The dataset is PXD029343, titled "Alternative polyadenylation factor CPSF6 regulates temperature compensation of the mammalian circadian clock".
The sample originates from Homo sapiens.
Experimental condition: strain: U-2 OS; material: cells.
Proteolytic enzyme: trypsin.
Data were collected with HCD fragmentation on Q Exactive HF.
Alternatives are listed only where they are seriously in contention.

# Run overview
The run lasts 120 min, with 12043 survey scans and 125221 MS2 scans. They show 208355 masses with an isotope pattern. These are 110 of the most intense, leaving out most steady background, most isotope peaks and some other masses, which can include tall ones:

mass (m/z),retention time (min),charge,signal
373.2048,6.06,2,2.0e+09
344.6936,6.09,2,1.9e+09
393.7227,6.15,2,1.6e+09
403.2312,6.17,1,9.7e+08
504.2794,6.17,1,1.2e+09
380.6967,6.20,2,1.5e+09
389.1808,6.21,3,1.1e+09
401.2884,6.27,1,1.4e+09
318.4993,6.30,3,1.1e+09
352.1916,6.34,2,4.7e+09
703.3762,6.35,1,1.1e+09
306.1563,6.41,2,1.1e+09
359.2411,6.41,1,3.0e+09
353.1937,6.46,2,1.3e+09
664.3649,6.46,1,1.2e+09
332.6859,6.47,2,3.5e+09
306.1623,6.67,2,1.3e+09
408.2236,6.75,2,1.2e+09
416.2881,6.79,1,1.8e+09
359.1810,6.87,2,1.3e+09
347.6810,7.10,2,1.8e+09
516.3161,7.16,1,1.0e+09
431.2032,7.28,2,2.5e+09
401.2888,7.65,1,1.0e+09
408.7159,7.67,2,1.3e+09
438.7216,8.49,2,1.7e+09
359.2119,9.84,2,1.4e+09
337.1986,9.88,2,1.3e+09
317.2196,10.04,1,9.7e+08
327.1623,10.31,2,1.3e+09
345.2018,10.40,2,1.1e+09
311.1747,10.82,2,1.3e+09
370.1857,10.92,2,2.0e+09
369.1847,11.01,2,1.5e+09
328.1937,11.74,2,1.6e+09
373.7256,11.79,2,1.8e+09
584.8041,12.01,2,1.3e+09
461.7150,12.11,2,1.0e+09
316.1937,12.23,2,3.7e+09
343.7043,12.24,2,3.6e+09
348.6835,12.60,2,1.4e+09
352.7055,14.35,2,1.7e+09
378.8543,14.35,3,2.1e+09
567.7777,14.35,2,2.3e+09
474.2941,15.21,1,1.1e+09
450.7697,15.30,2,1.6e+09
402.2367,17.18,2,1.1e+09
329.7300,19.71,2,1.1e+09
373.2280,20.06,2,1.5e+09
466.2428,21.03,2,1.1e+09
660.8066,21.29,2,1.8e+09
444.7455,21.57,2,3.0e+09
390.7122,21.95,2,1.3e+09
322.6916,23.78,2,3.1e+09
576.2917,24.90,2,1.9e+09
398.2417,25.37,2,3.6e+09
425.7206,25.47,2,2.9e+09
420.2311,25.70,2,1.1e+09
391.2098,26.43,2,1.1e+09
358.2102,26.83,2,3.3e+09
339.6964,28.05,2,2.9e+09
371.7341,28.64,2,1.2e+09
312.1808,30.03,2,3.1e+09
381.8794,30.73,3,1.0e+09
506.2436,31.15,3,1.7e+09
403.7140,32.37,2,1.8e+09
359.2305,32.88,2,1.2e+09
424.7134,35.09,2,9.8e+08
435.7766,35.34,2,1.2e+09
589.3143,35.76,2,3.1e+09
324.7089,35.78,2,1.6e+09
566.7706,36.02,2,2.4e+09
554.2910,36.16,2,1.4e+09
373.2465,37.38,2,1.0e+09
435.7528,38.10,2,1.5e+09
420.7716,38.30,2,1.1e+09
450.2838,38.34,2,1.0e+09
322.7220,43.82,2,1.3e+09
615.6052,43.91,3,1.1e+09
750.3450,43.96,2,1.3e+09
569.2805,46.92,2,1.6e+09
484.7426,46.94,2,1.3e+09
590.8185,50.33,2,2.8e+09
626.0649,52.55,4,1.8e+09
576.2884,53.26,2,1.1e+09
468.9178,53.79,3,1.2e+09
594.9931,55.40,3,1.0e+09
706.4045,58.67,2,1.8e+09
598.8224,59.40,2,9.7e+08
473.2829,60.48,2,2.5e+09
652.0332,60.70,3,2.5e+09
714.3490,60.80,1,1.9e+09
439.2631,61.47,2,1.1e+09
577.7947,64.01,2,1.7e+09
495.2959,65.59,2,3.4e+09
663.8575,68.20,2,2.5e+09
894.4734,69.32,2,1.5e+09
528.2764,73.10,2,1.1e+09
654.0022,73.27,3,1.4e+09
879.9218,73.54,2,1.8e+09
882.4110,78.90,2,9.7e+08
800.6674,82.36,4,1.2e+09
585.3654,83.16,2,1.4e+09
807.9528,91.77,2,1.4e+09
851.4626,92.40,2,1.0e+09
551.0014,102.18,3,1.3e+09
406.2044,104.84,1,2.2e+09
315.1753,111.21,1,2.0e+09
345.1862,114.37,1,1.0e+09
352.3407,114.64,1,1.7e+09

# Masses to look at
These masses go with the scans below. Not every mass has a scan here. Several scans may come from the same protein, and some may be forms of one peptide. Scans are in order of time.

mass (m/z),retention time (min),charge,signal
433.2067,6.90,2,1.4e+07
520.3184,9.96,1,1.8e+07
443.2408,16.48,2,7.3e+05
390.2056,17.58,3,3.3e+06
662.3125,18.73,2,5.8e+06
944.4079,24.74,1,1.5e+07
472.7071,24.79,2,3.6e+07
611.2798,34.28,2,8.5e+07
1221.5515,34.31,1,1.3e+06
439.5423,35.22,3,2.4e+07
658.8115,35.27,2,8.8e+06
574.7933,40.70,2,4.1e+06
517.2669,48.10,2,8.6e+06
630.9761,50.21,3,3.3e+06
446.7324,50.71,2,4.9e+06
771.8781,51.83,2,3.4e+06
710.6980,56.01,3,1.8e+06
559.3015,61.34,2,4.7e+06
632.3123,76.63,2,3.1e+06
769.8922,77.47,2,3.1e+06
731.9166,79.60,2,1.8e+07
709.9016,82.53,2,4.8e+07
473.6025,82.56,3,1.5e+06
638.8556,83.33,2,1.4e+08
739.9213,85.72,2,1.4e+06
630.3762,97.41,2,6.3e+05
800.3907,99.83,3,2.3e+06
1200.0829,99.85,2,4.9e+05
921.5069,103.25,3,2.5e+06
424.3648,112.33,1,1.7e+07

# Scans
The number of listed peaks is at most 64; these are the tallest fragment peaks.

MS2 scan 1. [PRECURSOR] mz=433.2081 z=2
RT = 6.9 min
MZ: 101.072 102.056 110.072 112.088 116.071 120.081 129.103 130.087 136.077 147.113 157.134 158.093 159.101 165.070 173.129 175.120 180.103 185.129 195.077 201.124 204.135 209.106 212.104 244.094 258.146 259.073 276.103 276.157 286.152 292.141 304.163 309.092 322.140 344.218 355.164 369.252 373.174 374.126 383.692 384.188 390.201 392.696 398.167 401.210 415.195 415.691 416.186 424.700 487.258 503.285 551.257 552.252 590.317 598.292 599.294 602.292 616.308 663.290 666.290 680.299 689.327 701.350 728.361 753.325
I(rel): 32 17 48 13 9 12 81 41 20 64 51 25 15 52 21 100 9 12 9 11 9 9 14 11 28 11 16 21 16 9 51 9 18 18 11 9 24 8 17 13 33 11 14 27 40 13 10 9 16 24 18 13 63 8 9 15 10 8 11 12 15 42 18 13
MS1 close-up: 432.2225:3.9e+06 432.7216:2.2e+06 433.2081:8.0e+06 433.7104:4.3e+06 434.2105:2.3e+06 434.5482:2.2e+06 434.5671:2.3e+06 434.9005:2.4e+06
Labelled peaks: 129.103 (y1-H2O); 147.113 (y1); 590.317 (y5); 701.350 (y6-NH3); 130.087 (y1-NH3); 390.201 (y3); 101.072 (immonium Q); 258.146 (y2-H2O); 401.210 (parent-CH4SO++); 503.285 (y4); 373.174 (y3-NH3); 276.157 (y2); 102.056 (immonium E); 276.103 (b2); 212.104 (b2-CH4SO); 259.073 (b2-NH3); 424.700 (parent-NH3++)
First choice: M[Oxidation]QSLNEK, probability 99%
From: Isoform 4 of Inhibitor of nuclear factor kappa-B kinase-interacting protein (IKBIP, Q70UQ0-4)

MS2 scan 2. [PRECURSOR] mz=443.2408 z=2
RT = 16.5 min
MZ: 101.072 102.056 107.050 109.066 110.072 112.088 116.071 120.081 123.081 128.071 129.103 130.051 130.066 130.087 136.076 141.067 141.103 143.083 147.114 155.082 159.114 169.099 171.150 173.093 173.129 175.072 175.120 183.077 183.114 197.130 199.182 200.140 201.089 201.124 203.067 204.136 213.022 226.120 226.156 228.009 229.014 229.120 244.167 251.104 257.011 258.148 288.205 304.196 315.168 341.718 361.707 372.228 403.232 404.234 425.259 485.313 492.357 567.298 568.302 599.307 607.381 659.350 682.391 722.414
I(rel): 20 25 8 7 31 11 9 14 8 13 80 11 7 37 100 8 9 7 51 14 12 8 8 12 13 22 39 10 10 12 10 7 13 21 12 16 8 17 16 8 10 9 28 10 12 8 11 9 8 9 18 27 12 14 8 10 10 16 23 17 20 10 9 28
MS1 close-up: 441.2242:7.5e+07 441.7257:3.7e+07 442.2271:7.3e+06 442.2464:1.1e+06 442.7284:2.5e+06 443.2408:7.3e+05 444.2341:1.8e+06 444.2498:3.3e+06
Labelled peaks: 129.103 (y1-H2O); 147.114 (y1); 130.087 (y1-NH3); 372.228 (y3); 102.056 (a1); 101.072 (immonium Q); 201.089 (b2); 173.093 (a2); 485.313 (y4); 183.077 (b2-H2O); 258.148 (y2-NH3)
First choice: EAAELPQK, probability 95%
From: Arf-GAP with Rho-GAP domain, ANK repeat and PH domain-containing protein 3 (ARAP3, Q8WWN8)

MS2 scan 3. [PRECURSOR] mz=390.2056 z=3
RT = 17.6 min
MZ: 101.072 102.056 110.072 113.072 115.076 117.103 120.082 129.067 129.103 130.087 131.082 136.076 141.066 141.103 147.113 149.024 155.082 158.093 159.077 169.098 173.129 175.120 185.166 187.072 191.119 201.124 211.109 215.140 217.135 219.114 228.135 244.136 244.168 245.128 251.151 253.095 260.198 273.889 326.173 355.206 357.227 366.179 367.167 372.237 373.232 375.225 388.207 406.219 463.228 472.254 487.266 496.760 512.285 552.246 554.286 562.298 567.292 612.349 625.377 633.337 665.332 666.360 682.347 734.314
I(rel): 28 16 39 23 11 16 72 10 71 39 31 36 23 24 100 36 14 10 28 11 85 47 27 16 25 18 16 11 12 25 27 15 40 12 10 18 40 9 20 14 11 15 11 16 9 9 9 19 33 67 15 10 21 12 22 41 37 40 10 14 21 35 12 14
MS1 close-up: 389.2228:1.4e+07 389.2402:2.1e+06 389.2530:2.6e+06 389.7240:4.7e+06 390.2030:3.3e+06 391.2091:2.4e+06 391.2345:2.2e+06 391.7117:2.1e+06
Labelled peaks: 147.113 (y1); 129.103 (y1-H2O); 260.198 (y2); 130.087 (y1-NH3); 110.072 (immonium H); 131.082 (a2); 101.072 (immonium Q); 159.077 (b2); 141.066 (b2-H2O); 512.285 (y4); 406.219 (y7++); 102.056 (immonium E); 366.179 (internal IHD); 496.760 (y9-H2O++); 375.225 (y3)
First choice: GTQAGEIHDLK, probability 99%
From: ELKS/Rab6-interacting/CAST family member 1 (ERC1, Q8IUD2)

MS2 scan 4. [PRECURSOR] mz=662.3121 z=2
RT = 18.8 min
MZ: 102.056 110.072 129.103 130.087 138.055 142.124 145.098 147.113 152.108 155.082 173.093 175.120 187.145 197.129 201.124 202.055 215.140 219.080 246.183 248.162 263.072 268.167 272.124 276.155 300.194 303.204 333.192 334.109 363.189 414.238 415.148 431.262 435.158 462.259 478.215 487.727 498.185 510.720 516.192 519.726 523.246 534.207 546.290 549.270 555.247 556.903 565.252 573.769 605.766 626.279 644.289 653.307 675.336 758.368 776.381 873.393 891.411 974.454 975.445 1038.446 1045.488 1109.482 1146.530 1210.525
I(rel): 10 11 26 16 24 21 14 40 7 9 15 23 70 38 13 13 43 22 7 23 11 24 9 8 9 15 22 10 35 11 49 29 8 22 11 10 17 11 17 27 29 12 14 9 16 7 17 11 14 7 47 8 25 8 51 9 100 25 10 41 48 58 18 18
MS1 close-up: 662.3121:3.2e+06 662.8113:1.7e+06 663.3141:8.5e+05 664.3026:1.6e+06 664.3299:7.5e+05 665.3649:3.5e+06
Labelled peaks: 891.411 (y8); 187.145 (a2); 1109.482 (y10); 776.381 (y7); 1045.488 (y10-CH4SO); 215.140 (b2); 1038.446 (y9); 147.113 (y1); 197.129 (b2-H2O); 431.262 (y4); 523.246 (y10-CH4SO++); 519.726 (y9++); 129.103 (y1-H2O); 675.336 (y6); 268.167 (b3-H2O); 219.080 (internal AM[Oxidation]); 1210.525 (y11); 1146.530 (y11-CH4SO); 555.247 (y10++); 130.087 (y1-NH3); 173.093 (internal TA); 303.204 (y3); 145.098 (internal TA-CO); 546.290 (y5); 605.766 (y11++); 573.769 (y11-CH4SO++); 414.238 (y4-NH3); 510.720 (y9-H2O++); 263.072 (internal M[Oxidation]D); 102.056 (immonium E); 487.727 (y9-CH4SO++); 334.109 (internal AM[Oxidation]D); 155.082 (internal TA-H2O); 873.393 (y8-H2O); 435.158 (internal TAM[Oxidation]D); 653.307 (parent-H2O++); 758.368 (y7-H2O); 246.183 (y2)
First choice: ITAM[Oxidation]DTEDQGVK, probability 99%
From: Ran-binding protein 3 (RANBP3, Q9H6Z4)

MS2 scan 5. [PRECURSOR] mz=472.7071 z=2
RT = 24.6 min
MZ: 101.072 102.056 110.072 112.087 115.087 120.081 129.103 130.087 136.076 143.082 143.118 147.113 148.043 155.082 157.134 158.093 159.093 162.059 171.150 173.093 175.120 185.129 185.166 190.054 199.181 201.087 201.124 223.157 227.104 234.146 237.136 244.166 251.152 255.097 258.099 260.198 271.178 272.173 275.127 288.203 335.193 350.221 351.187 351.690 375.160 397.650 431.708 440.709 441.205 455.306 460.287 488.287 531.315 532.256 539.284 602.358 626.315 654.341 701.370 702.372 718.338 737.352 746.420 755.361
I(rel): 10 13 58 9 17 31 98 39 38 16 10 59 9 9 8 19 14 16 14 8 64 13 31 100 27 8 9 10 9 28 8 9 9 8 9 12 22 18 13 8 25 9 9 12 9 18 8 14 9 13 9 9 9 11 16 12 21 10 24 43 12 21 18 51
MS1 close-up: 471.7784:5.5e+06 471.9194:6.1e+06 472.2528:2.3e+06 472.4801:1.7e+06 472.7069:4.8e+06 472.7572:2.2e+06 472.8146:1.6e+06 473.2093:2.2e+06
Labelled peaks: 190.054 (b1); 129.103 (y1-H2O); 147.113 (y1); 755.361 (y7); 130.087 (y1-NH3); 120.081 (immonium F); 234.146 (y2); 335.193 (y3); 737.352 (y7-H2O); 626.315 (y6); 539.284 (y5); 162.059 (a1); 440.709 (parent-CH4SO++); 102.056 (immonium E); 255.097 (b2-CH4SO)
First choice: [Acetyl]-M[Oxidation]ESGFTSK, probability 99%
From: Nicotinamide N-methyltransferase (NNMT, P40261)

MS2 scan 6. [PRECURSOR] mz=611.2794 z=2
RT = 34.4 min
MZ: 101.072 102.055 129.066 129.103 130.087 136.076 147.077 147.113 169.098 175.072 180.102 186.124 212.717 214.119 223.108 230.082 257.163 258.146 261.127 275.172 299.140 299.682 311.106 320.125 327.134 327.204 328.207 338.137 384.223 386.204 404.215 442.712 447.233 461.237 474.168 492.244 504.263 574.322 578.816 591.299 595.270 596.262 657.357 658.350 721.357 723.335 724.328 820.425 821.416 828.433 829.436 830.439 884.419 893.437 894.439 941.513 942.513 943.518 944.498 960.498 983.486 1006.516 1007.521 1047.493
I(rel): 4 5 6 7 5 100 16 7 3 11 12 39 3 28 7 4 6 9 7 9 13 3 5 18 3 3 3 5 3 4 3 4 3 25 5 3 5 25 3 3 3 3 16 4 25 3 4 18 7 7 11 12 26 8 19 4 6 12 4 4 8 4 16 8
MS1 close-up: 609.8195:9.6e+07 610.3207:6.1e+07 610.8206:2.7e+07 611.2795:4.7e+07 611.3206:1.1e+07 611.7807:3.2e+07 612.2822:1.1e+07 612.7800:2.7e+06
Labelled peaks: 136.076 (immonium Y); 884.419 (y7); 461.237 (y4); 574.322 (y5); 721.357 (y6); 820.425 (y7-CH4SO); 320.125 (b3-H2O); 657.357 (y6-CH4SO); 147.077 (a2); 299.140 (internal YY-CO); 175.072 (b2); 275.172 (y2); 258.146 (y2-NH3); 983.486 (y8-CH4SO); 1047.493 (y8); 147.113 (y1); 129.103 (y1-H2O); 261.127 (internal M[Oxidation]I); 257.163 (y2-H2O); 474.168 (internal YYM[Oxidation]); 338.137 (b3); 130.087 (y1-NH3); 311.106 (internal YM[Oxidation]); 102.055 (immonium E); 386.204 (y3-H2O); 442.712 (y7++); 101.072 (immonium Q); 404.215 (y3); 327.134 (internal YY)
First choice: SSYYM[Oxidation]IGEQK, probability 99%
From: Nicotinamide N-methyltransferase (NNMT, P40261)

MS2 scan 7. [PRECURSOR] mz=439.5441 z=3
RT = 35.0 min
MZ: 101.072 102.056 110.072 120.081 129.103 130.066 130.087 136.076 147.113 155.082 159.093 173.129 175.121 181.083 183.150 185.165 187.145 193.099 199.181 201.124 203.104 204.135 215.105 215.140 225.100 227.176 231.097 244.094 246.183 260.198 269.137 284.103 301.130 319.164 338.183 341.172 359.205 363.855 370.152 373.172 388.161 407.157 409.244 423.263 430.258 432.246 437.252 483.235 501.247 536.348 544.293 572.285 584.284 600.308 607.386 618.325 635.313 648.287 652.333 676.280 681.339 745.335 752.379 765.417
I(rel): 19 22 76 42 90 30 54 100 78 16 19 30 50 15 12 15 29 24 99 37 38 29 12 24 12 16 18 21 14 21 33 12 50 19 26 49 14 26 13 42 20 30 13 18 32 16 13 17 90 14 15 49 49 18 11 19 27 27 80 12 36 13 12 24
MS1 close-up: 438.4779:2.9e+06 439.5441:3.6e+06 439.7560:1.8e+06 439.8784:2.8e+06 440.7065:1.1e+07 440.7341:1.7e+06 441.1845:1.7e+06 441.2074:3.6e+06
Labelled peaks: 136.076 (immonium Y); 501.247 (b4); 110.072 (immonium H); 175.121 (y1); 301.130 (b2); 572.285 (b5); 584.284 (y4-CH4SO); 341.172 (y5-CH4SO++); 373.172 (y5++); 681.339 (y5-CH4SO); 648.287 (y4); 338.183 (y2); 388.161 (b3); 483.235 (b4-H2O); 544.293 (a5); 370.152 (b3-H2O); 745.335 (y5); 752.379 (y6-CH4SO)
First choice: YHSLAPM[Oxidation]YYR, probability 99%
From: Ras-related protein Rab-5A (RAB5A, P20339) (or a close relative)
Probably co-isolated: QAAAIYLK [z=2] - 147.113 (y1); 260.198 (y2); 423.263 (y3); 536.348 (y4); 607.386 (y5); 618.325 (b6)

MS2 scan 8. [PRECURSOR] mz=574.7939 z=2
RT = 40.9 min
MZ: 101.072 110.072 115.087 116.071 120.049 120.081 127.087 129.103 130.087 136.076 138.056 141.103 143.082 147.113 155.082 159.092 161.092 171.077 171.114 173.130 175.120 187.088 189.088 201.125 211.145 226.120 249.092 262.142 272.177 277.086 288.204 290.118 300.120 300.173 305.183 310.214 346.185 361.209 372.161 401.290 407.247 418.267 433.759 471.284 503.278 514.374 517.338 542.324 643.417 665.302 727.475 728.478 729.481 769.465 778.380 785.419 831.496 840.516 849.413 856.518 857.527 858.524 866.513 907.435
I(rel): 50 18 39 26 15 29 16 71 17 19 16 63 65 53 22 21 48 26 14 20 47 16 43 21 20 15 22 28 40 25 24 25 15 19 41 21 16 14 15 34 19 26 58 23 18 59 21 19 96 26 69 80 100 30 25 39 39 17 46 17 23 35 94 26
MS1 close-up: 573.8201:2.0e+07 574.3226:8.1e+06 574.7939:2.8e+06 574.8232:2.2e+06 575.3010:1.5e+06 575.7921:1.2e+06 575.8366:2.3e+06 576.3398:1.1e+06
Labelled peaks: 129.103 (y1-H2O); 147.113 (y1); 101.072 (immonium Q); 849.413 (y7); 272.177 (a2); 785.419 (y7-CH4SO); 262.142 (y2); 778.380 (y6); 159.092 (immonium W); 300.173 (b2); 503.278 (y4); 130.087 (y1-NH3)
First choice: LWAQM[Oxidation]QIDK, probability 90%
From: Ran-binding protein 3 (RANBP3, Q9H6Z4)
Probably co-isolated: AAM[Oxidation]EPIVISAK [z=2] - 143.082 (b2); 290.118 (b3); 305.183 (y3); 418.267 (y4); 517.338 (y5); 727.475 (y7); 856.518 (y8)

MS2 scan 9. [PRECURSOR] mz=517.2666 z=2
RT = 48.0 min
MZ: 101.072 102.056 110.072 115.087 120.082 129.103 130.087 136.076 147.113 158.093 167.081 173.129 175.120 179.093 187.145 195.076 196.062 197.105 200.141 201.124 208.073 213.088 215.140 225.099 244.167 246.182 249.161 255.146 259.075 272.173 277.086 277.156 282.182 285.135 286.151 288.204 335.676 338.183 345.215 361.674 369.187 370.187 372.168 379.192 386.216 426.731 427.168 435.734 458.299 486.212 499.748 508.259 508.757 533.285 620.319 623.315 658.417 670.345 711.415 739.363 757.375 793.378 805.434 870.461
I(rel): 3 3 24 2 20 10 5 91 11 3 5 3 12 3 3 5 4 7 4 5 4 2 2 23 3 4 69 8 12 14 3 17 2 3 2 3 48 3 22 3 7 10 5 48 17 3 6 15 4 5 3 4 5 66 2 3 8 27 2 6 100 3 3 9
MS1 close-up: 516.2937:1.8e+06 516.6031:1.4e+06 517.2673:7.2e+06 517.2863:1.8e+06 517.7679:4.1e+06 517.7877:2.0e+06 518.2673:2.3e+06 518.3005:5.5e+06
Labelled peaks: 757.375 (y6); 136.076 (immonium Y); 249.161 (a2); 533.285 (y4); 335.676 (y5++); 379.192 (y6++); 670.345 (y5); 110.072 (immonium H); 225.099 (internal SH); 120.082 (immonium F); 386.216 (y3); 277.156 (b2); 435.734 (y7++); 272.173 (y2); 175.120 (y1); 370.187 (y6-H2O++); 870.461 (y7); 255.146 (y2-NH3); 197.105 (internal SH-CO); 369.187 (y3-NH3); 739.363 (y6-H2O); 486.212 (internal SHFN); 372.168 (internal SHF); 201.124 (internal LS); 508.757 (parent-NH3++); 508.259 (parent-H2O++); 426.731 (y7-H2O++); 173.129 (internal LS-CO); 158.093 (y1-NH3); 338.183 (internal LSH); 285.135 (internal HF)
First choice: YLSHFNPR, probability 99%
From: Nicotinamide N-methyltransferase (NNMT, P40261)

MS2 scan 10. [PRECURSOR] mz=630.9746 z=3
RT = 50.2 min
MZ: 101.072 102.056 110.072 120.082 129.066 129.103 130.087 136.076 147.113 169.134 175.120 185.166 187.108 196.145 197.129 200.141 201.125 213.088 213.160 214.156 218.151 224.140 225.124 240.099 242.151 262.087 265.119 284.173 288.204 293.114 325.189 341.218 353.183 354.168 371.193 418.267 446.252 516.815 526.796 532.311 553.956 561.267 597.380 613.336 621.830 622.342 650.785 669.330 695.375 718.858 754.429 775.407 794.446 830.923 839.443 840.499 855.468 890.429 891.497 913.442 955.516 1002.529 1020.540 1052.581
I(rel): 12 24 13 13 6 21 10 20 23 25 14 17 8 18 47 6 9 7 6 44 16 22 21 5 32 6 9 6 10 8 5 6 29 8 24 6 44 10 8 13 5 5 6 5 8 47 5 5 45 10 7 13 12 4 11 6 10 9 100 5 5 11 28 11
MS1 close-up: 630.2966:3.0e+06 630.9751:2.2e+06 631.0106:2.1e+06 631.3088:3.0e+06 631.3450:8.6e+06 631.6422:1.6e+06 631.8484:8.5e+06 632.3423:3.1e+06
Labelled peaks: 147.113 (y1); 129.103 (y1-H2O); 110.072 (immonium H); 120.082 (immonium F); 101.072 (immonium Q); 1052.581 (y10); 130.087 (y1-NH3); 526.796 (y10++); 597.380 (y5); 262.087 (b2); 284.173 (y2); 840.499 (y8); 669.330 (y13-NH3++); 955.516 (y9)
First choice: NM[Oxidation]QFSNTPDSGVSLLHK, probability 90%
From: Intersectin-2 (ITSN2, Q9NZM3)

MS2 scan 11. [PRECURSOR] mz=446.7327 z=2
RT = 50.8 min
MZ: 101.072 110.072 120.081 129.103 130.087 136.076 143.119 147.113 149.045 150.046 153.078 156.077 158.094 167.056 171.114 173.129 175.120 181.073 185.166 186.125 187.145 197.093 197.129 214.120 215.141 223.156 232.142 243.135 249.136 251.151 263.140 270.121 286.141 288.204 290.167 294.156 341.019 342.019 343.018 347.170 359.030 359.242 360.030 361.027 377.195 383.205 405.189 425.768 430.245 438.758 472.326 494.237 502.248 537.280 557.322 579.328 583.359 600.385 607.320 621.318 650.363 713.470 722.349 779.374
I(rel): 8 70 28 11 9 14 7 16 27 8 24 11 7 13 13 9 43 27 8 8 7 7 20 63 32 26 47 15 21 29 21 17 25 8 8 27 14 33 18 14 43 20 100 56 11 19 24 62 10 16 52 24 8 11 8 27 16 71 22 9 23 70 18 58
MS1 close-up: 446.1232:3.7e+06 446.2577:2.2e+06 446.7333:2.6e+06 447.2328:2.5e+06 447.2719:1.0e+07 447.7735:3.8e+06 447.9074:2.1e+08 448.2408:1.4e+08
Labelled peaks: no ion series assigned
First choice: no peptide assigned

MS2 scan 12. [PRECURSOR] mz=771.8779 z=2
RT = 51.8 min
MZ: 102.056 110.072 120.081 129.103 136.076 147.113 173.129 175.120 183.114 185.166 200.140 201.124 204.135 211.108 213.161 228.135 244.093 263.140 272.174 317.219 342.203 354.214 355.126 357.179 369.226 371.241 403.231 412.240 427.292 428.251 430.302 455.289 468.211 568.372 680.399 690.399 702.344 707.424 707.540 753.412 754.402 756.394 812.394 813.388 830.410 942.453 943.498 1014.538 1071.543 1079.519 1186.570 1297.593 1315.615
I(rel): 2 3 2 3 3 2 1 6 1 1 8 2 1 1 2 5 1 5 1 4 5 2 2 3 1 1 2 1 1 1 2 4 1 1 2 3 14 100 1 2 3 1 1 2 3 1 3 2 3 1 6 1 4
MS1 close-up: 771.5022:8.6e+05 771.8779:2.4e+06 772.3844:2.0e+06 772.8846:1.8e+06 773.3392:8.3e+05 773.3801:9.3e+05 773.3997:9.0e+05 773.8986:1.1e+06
Labelled peaks: 702.344 (y6); 200.140 (a2); 1186.570 (y11); 175.120 (y1); 228.135 (b2); 1315.615 (y12); 943.498 (y8); 357.179 (b3); 830.410 (y7); 1071.543 (y10); 403.231 (y3); 102.056 (immonium E); 813.388 (y7-NH3); 1014.538 (y9); 1297.593 (y12-H2O); 244.093 (internal N[Deamidated]GA); 812.394 (y7-H2O); 211.108 (b2-NH3)
First choice: NLEN[Deamidated]GALQPSDLDR, probability 99%
From: Serine/threonine-protein kinase 24 (STK24, Q9Y6E0)

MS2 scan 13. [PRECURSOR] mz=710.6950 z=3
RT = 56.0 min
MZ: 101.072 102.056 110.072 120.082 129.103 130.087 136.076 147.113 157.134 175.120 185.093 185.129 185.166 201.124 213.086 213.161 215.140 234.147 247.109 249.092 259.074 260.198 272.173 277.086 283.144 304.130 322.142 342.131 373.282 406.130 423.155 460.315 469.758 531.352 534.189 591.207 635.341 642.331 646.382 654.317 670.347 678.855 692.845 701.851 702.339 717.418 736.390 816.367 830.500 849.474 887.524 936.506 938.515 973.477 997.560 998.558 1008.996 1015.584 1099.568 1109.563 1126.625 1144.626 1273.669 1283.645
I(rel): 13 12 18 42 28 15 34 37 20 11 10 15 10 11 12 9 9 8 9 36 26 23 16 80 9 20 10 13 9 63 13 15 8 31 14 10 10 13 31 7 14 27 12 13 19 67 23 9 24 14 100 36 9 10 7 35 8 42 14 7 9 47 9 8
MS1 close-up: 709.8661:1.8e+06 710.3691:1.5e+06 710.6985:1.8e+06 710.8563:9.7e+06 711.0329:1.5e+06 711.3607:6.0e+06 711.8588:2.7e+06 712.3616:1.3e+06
Labelled peaks: 717.418 (y6); 147.113 (y1); 129.103 (y1-H2O); 157.134 (a2); 110.072 (immonium H); 130.087 (y1-NH3); 185.129 (b2); 101.072 (immonium Q); 102.056 (immonium E); 973.477 (y16++); 1008.996 (y17++)
First choice: LAEAEM[Oxidation]HVHHLESLLEQK, probability 60% / something unlisted, probability 40%
From: ELKS/Rab6-interacting/CAST family member 1 (ERC1, Q8IUD2), if the peptide is right
Probably co-isolated: M[Oxidation]EEQGLADASLLK [z=2] - 260.198 (y2); 277.086 (b2); 373.282 (y3); 406.130 (b3); 460.315 (y4); 531.352 (y5); 534.189 (b4); 591.207 (b5); 646.382 (y6); 830.500 (y8); 887.524 (y9); 1015.584 (y10); 1144.626 (y11); 1273.669 (y12)

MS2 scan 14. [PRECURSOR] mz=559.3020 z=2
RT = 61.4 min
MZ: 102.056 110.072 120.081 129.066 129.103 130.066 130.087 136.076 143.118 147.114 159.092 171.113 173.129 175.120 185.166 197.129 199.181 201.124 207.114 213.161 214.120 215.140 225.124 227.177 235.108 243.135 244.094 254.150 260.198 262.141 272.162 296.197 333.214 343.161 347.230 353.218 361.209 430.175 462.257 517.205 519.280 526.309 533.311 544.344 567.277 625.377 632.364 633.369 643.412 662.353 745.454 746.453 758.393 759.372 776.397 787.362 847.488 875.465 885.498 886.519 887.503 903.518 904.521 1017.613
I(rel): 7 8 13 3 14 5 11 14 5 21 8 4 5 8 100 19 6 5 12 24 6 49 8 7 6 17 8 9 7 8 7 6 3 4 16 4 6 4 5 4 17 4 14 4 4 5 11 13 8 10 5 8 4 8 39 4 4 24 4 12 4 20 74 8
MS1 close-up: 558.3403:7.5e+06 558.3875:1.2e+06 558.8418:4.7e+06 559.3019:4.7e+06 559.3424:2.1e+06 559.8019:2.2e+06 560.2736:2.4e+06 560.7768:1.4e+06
Labelled peaks: 215.140 (a2); 776.397 (y6); 875.465 (y7); 147.114 (y1); 243.135 (b2); 347.230 (y3); 533.311 (y4); 129.103 (y1-H2O); 130.087 (y1-NH3); 662.353 (y5); 759.372 (y6-NH3); 159.092 (immonium W); 225.124 (b2-H2O); 102.056 (a1); 260.198 (y2); 430.175 (internal NEW); 567.277 (b5-H2O); 343.161 (internal VNE); 517.205 (internal NEWS); 758.393 (y6-H2O)
First choice: ELVNEWSLK, probability 99%
From: Charged multivesicular body protein 3 (CHMP3, Q9Y3E7)
Probably co-isolated: VIGTLLGTVDK [z=2] - 213.161 (b2); 262.141 (y2); 361.209 (y3); 462.257 (y4); 519.280 (y5); 632.364 (y6); 745.454 (y7); 903.518 (y9)

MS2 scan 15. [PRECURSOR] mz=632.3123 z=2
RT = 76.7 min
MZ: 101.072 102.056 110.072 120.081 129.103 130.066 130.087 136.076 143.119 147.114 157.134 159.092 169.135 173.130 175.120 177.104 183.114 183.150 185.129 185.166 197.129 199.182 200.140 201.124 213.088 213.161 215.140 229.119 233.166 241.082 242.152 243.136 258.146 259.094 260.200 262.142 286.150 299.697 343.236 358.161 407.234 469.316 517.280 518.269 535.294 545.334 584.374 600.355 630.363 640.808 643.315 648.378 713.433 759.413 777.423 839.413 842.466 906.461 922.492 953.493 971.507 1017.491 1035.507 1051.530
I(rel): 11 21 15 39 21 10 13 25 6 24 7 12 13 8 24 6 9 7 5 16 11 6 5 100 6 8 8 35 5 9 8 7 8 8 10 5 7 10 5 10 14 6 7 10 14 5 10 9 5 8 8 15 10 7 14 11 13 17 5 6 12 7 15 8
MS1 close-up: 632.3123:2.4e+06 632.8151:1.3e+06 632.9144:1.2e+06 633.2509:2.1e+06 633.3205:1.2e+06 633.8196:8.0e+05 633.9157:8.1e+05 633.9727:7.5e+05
Labelled peaks: 201.124 (a2); 229.119 (b2); 147.114 (y1); 129.103 (y1-H2O); 102.056 (immonium E); 906.461 (y7); 648.378 (y5); 1035.507 (y8); 777.423 (y6); 535.294 (y4); 407.234 (y3); 842.466 (y7-CH4SO); 130.087 (y1-NH3); 971.507 (y8-CH4SO); 101.072 (immonium Q); 518.269 (y4-NH3); 260.200 (y2); 358.161 (b3); 759.413 (y6-H2O); 517.280 (y4-H2O); 1017.491 (y8-H2O); 343.236 (y3-CH4SO)
First choice: DLEEEIQM[Oxidation]LK, probability 99%
From: ELKS/Rab6-interacting/CAST family member 1 (ERC1, Q8IUD2)

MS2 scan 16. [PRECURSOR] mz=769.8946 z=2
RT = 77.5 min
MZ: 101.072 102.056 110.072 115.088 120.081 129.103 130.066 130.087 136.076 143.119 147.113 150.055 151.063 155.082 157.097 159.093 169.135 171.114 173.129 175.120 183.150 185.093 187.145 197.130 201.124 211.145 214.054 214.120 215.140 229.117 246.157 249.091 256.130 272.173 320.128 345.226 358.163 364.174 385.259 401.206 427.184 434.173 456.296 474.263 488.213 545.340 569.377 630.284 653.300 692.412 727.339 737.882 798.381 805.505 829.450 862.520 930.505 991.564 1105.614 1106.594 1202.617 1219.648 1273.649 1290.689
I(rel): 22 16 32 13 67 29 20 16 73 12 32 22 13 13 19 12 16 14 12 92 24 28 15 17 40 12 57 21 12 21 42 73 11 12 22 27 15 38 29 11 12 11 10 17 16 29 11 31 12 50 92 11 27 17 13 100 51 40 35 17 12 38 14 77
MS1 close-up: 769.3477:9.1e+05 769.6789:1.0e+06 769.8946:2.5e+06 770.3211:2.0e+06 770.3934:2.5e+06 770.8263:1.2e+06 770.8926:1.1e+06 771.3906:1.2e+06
Labelled peaks: 862.520 (y8); 175.120 (y1); 1290.689 (y12); 249.091 (b2); 120.081 (immonium F); 692.412 (y6); 246.157 (y2); 201.124 (internal SL); 991.564 (y9); 1219.648 (y11); 1105.614 (y10); 545.340 (y5); 185.093 (b2-CH4SO); 345.226 (y3); 320.128 (b3); 805.505 (y7); 102.056 (immonium E); 1273.649 (y12-NH3); 171.114 (internal GL); 1202.617 (y11-NH3); 173.129 (internal SL-CO); 143.119 (internal GL-CO); 434.173 (b4); 256.130 (b3-CH4SO)
First choice: TM[Oxidation]ANNEGLFSLVAR, probability 99%
From: Nicotinamide N-methyltransferase (NNMT, P40261)

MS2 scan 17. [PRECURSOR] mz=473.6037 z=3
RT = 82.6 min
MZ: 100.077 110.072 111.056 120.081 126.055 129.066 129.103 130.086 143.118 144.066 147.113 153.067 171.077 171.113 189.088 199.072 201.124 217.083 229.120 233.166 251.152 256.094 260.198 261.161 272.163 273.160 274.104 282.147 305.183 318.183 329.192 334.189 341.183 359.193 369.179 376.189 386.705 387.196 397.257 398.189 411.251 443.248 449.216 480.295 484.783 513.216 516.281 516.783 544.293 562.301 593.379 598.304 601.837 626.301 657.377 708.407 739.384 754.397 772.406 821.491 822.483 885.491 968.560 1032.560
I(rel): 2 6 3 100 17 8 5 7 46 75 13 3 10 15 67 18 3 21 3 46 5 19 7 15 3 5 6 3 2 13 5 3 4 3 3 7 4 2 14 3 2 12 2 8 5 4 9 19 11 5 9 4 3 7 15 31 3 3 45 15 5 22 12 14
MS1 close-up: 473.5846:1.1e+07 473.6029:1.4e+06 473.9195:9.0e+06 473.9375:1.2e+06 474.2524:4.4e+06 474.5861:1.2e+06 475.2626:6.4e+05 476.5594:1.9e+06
Labelled peaks: 120.081 (immonium F); 885.491 (b8-H2O); 657.377 (b6); 147.113 (y1); 443.248 (b4); 544.293 (b5); 516.281 (y5); 130.086 (y1-NH3); 129.103 (y1-H2O); 305.183 (y3)
First choice: LTLDTIFVPNTGK, probability 99%
From: Non-selective voltage-gated ion channel VDAC3 (VDAC3, Q9Y277)
Probably co-isolated: DTGIFLDLM[Oxidation]HLK [z=3] - 217.083 (b2); 260.198 (y2); 274.104 (b3); 397.257 (y3); 772.406 (y6); 1032.560 (y8)

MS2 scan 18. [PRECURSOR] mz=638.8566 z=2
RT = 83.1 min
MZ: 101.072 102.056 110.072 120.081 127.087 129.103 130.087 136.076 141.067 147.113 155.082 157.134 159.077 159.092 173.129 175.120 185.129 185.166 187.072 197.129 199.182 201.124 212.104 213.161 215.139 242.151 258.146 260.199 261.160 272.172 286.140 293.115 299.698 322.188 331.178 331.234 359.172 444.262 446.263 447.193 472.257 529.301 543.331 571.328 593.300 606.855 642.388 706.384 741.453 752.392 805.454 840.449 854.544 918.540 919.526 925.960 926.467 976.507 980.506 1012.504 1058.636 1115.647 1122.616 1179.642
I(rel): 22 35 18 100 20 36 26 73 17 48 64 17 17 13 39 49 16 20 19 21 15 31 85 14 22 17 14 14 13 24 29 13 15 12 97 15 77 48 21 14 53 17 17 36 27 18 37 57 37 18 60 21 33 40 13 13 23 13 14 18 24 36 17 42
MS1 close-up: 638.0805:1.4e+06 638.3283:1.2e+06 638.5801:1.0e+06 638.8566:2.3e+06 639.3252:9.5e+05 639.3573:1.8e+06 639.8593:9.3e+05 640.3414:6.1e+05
Labelled peaks: 120.081 (immonium F); 331.178 (a4); 212.104 (b3); 359.172 (b4); 155.082 (b2); 805.454 (y7); 706.384 (y6); 472.257 (b5); 444.262 (a5); 147.113 (y1); 1179.642 (y11); 918.540 (y8); 741.453 (y7-CH4SO); 642.388 (y6-CH4SO); 571.328 (b6); 1115.647 (y11-CH4SO); 129.103 (y1-H2O); 854.544 (y8-CH4SO); 593.300 (y5); 130.087 (y1-NH3); 1058.636 (y10-CH4SO); 446.263 (y4); 185.166 (internal LV-CO); 127.087 (a2); 187.072 (internal DA); 606.855 (parent-CH4SO++); 157.134 (internal AL-CO); 1122.616 (y10); 543.331 (a6); 529.301 (y5-CH4SO); 159.077 (internal DA-CO); 185.129 (internal AL); 331.234 (y3); 260.199 (y2); 213.161 (internal LV); 447.193 (internal IM[Oxidation]DA); 261.160 (internal FL)
First choice: PGGFLVIM[Oxidation]DALK, probability 99%
From: Nicotinamide N-methyltransferase (NNMT, P40261)

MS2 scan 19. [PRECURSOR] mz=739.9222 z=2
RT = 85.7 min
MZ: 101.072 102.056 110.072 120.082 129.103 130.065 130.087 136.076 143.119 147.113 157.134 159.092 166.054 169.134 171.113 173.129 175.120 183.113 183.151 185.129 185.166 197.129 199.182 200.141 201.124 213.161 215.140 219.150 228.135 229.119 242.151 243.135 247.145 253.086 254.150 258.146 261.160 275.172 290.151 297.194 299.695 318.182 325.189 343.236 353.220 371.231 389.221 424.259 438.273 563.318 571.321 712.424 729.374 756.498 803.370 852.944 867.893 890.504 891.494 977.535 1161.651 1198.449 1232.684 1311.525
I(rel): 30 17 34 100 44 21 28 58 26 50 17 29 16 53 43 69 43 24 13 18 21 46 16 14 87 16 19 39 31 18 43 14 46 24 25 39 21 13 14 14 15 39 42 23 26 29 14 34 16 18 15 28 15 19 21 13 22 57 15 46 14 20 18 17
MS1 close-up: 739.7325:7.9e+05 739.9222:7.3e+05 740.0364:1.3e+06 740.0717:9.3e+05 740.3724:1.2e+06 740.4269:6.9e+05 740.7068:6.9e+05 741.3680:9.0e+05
Labelled peaks: 120.082 (immonium F); 136.076 (immonium Y); 890.504 (y8); 147.113 (y1); 977.535 (y9); 247.145 (b2); 129.103 (y1-H2O); 318.182 (b3); 219.150 (a2); 130.087 (y1-NH3); 1232.684 (y12); 102.056 (immonium E); 571.321 (b6-H2O); 290.151 (internal FAA); 1161.651 (y11); 389.221 (b4)
First choice: VFAALSPGELALYK, probability 90%
From: Arf-GAP with Rho-GAP domain, ANK repeat and PH domain-containing protein 3 (ARAP3, Q8WWN8)

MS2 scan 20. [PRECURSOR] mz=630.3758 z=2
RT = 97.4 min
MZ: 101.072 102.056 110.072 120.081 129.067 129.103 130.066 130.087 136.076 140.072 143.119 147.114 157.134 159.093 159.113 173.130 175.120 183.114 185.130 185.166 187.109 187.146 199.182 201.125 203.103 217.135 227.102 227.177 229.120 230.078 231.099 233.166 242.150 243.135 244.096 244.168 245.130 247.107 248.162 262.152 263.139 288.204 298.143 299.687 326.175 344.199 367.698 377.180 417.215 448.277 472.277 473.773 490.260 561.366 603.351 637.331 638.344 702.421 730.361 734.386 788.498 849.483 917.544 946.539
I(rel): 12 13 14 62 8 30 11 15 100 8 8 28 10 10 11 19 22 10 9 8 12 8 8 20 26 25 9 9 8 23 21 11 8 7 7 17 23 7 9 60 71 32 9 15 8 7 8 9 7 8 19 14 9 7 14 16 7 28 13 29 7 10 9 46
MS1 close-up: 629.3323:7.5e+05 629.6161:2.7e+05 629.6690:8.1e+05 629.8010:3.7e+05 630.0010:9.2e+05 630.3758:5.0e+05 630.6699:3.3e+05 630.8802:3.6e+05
Labelled peaks: 120.081 (immonium F); 946.539 (y8); 288.204 (y2); 702.421 (y6); 175.120 (y1); 201.125 (b2); 173.130 (a2); 473.773 (y8++); 603.351 (y5); 849.483 (y7); 183.114 (b2-H2O); 344.199 (internal PFV)
First choice: ISLPFVVTDLR, probability 95%
From: DDB1- and CUL4-associated factor 15 (DCAF15, Q66K64)

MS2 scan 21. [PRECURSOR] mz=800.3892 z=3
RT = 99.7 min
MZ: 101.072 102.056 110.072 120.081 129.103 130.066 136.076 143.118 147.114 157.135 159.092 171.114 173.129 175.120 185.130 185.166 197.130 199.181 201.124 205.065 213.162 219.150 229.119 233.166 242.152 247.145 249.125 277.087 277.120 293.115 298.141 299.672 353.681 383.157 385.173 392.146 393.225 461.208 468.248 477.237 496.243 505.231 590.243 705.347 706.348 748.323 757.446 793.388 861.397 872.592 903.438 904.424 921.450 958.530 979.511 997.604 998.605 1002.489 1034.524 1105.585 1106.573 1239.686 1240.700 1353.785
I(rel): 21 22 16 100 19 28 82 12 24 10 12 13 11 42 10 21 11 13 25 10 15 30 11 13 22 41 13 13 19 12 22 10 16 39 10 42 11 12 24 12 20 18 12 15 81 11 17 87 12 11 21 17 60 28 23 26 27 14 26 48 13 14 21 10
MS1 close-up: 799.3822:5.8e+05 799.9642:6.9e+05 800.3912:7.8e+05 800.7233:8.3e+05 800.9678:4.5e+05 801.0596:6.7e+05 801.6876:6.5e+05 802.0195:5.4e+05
Labelled peaks: 120.081 (immonium F); 793.388 (y7); 136.076 (immonium Y); 706.348 (y6); 921.450 (y8); 1105.585 (y10); 175.120 (y1); 392.146 (b3); 1034.524 (y9); 201.124 (internal LS); 102.056 (immonium E); 298.141 (internal PAE); 242.152 (internal LQ); 101.072 (immonium Q); 903.438 (y8-H2O); 277.120 (b2); 505.231 (b4); 904.424 (y8-NH3); 353.681 (y6++); 705.347 (b6); 1002.489 (b9); 249.125 (a2); 293.115 (internal EY); 477.237 (a4); 461.208 (internal PAEY); 173.129 (internal LS-CO); 393.225 (y3); 229.119 (internal DL); 185.130 (internal AL); 385.173 (internal SPAE); 157.135 (internal AL-CO)
First choice: FEDLLSPAEYEALQSPSEAFR, probability 99%
From: DNA-directed RNA polymerase I subunit RPA49 (POLR1E, Q9GZS1)

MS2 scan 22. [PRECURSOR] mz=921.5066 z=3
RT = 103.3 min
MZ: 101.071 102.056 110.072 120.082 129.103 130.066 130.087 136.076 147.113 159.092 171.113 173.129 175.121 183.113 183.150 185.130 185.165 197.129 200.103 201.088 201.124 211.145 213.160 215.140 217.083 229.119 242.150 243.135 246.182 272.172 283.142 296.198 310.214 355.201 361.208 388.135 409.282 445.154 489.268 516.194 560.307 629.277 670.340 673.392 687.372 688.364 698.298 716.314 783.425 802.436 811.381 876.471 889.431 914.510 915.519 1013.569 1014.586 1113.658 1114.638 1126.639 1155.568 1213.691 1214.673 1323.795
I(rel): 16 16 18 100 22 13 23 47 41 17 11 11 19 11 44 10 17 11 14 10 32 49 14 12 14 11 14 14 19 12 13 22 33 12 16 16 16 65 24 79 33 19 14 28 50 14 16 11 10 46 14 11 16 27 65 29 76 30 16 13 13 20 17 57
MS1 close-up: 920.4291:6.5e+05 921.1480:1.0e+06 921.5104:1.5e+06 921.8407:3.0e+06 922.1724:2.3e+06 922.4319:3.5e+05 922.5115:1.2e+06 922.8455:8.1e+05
Labelled peaks: 120.082 (immonium F); 1014.586 (y9); 915.519 (y8); 1323.795 (y12); 211.145 (internal PL); 802.436 (y7); 183.150 (internal PL-CO); 147.113 (y1); 310.214 (internal PLV); 560.307 (y5); 201.124 (b2); 1113.658 (y10); 673.392 (y6); 489.268 (y4); 130.087 (y1-NH3); 296.198 (b3-H2O); 129.103 (y1-H2O); 246.182 (y2); 185.165 (internal LV-CO); 101.071 (immonium Q); 102.056 (immonium E); 361.208 (y3); 409.282 (internal PLVV); 243.135 (internal IE); 213.160 (internal LV); 217.083 (internal DT); 200.103 (internal AQ); 215.140 (internal TL); 197.129 (internal TL-H2O); 183.113 (b2-H2O); 229.119 (internal LD); 173.129 (a2); 185.130 (internal AL); 783.425 (b8-H2O)
First choice: VTLSALDTSESSFTPLVVIELAQDVK, probability 90%
From: Anoctamin-10 (ANO10, Q9NW15)

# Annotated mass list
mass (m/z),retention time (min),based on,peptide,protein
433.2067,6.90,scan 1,M[Oxidation]QSLNEK,IKBIP
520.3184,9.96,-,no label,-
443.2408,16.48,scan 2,EAAELPQK,ARAP3
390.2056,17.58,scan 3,GTQAGEIHDLK,ERC1
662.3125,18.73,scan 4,ITAM[Oxidation]DTEDQGVK,RANBP3
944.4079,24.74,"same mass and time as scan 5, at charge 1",[Acetyl]-M[Oxidation]ESGFTSK,NNMT
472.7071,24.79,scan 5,[Acetyl]-M[Oxidation]ESGFTSK,NNMT
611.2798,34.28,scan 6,SSYYM[Oxidation]IGEQK,NNMT
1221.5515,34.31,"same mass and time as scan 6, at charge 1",SSYYM[Oxidation]IGEQK,NNMT
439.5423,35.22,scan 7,YHSLAPM[Oxidation]YYR,RAB5A (or a close relative)
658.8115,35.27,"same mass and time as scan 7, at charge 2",YHSLAPM[Oxidation]YYR,RAB5A (or a close relative)
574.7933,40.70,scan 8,LWAQM[Oxidation]QIDK,RANBP3
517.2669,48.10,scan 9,YLSHFNPR,NNMT
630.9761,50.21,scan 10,NM[Oxidation]QFSNTPDSGVSLLHK,ITSN2
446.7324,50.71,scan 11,no label,-
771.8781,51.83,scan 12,NLEN[Deamidated]GALQPSDLDR,STK24
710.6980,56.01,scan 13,LAEAEM[Oxidation]HVHHLESLLEQK (uncertain),"ERC1, if the peptide is right"
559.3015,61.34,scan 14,ELVNEWSLK,CHMP3
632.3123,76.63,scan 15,DLEEEIQM[Oxidation]LK,ERC1
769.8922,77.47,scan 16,TM[Oxidation]ANNEGLFSLVAR,NNMT
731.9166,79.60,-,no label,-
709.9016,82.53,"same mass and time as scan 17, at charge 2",LTLDTIFVPNTGK,VDAC3
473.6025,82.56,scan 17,LTLDTIFVPNTGK,VDAC3
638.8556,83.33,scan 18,PGGFLVIM[Oxidation]DALK,NNMT
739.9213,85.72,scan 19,VFAALSPGELALYK,ARAP3
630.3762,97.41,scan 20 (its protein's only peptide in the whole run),ISLPFVVTDLR,DCAF15 (rests on one peptide)
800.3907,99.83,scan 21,FEDLLSPAEYEALQSPSEAFR,POLR1E
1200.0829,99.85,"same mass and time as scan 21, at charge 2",FEDLLSPAEYEALQSPSEAFR,POLR1E
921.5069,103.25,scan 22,VTLSALDTSESSFTPLVVIELAQDVK,ANO10
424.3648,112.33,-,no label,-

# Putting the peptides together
- Scans 2 and 19: 2 peptides of Arf-GAP with Rho-GAP domain, ANK repeat and PH domain-containing protein 3 (ARAP3, Q8WWN8). These scans cover residues 410-423 and 1002-1009 of its 1544 residues.
- Scans 3 and 15: 2 peptides of ELKS/Rab6-interacting/CAST family member 1 (ERC1, Q8IUD2). These scans cover residues 400-409 and 553-563 of its 1116 residues. Scan 13 may belong here too.
- Scans 4 and 8: 2 peptides of Ran-binding protein 3 (RANBP3, Q9H6Z4). These scans cover residues 459-467 and 475-486 of its 567 residues.
- Scans 5, 6, 9, 16 and 18: 5 peptides of Nicotinamide N-methyltransferase (NNMT, P40261). These scans cover residues 1-8, 11-18, 189-210 and 245-258 of its 264 residues.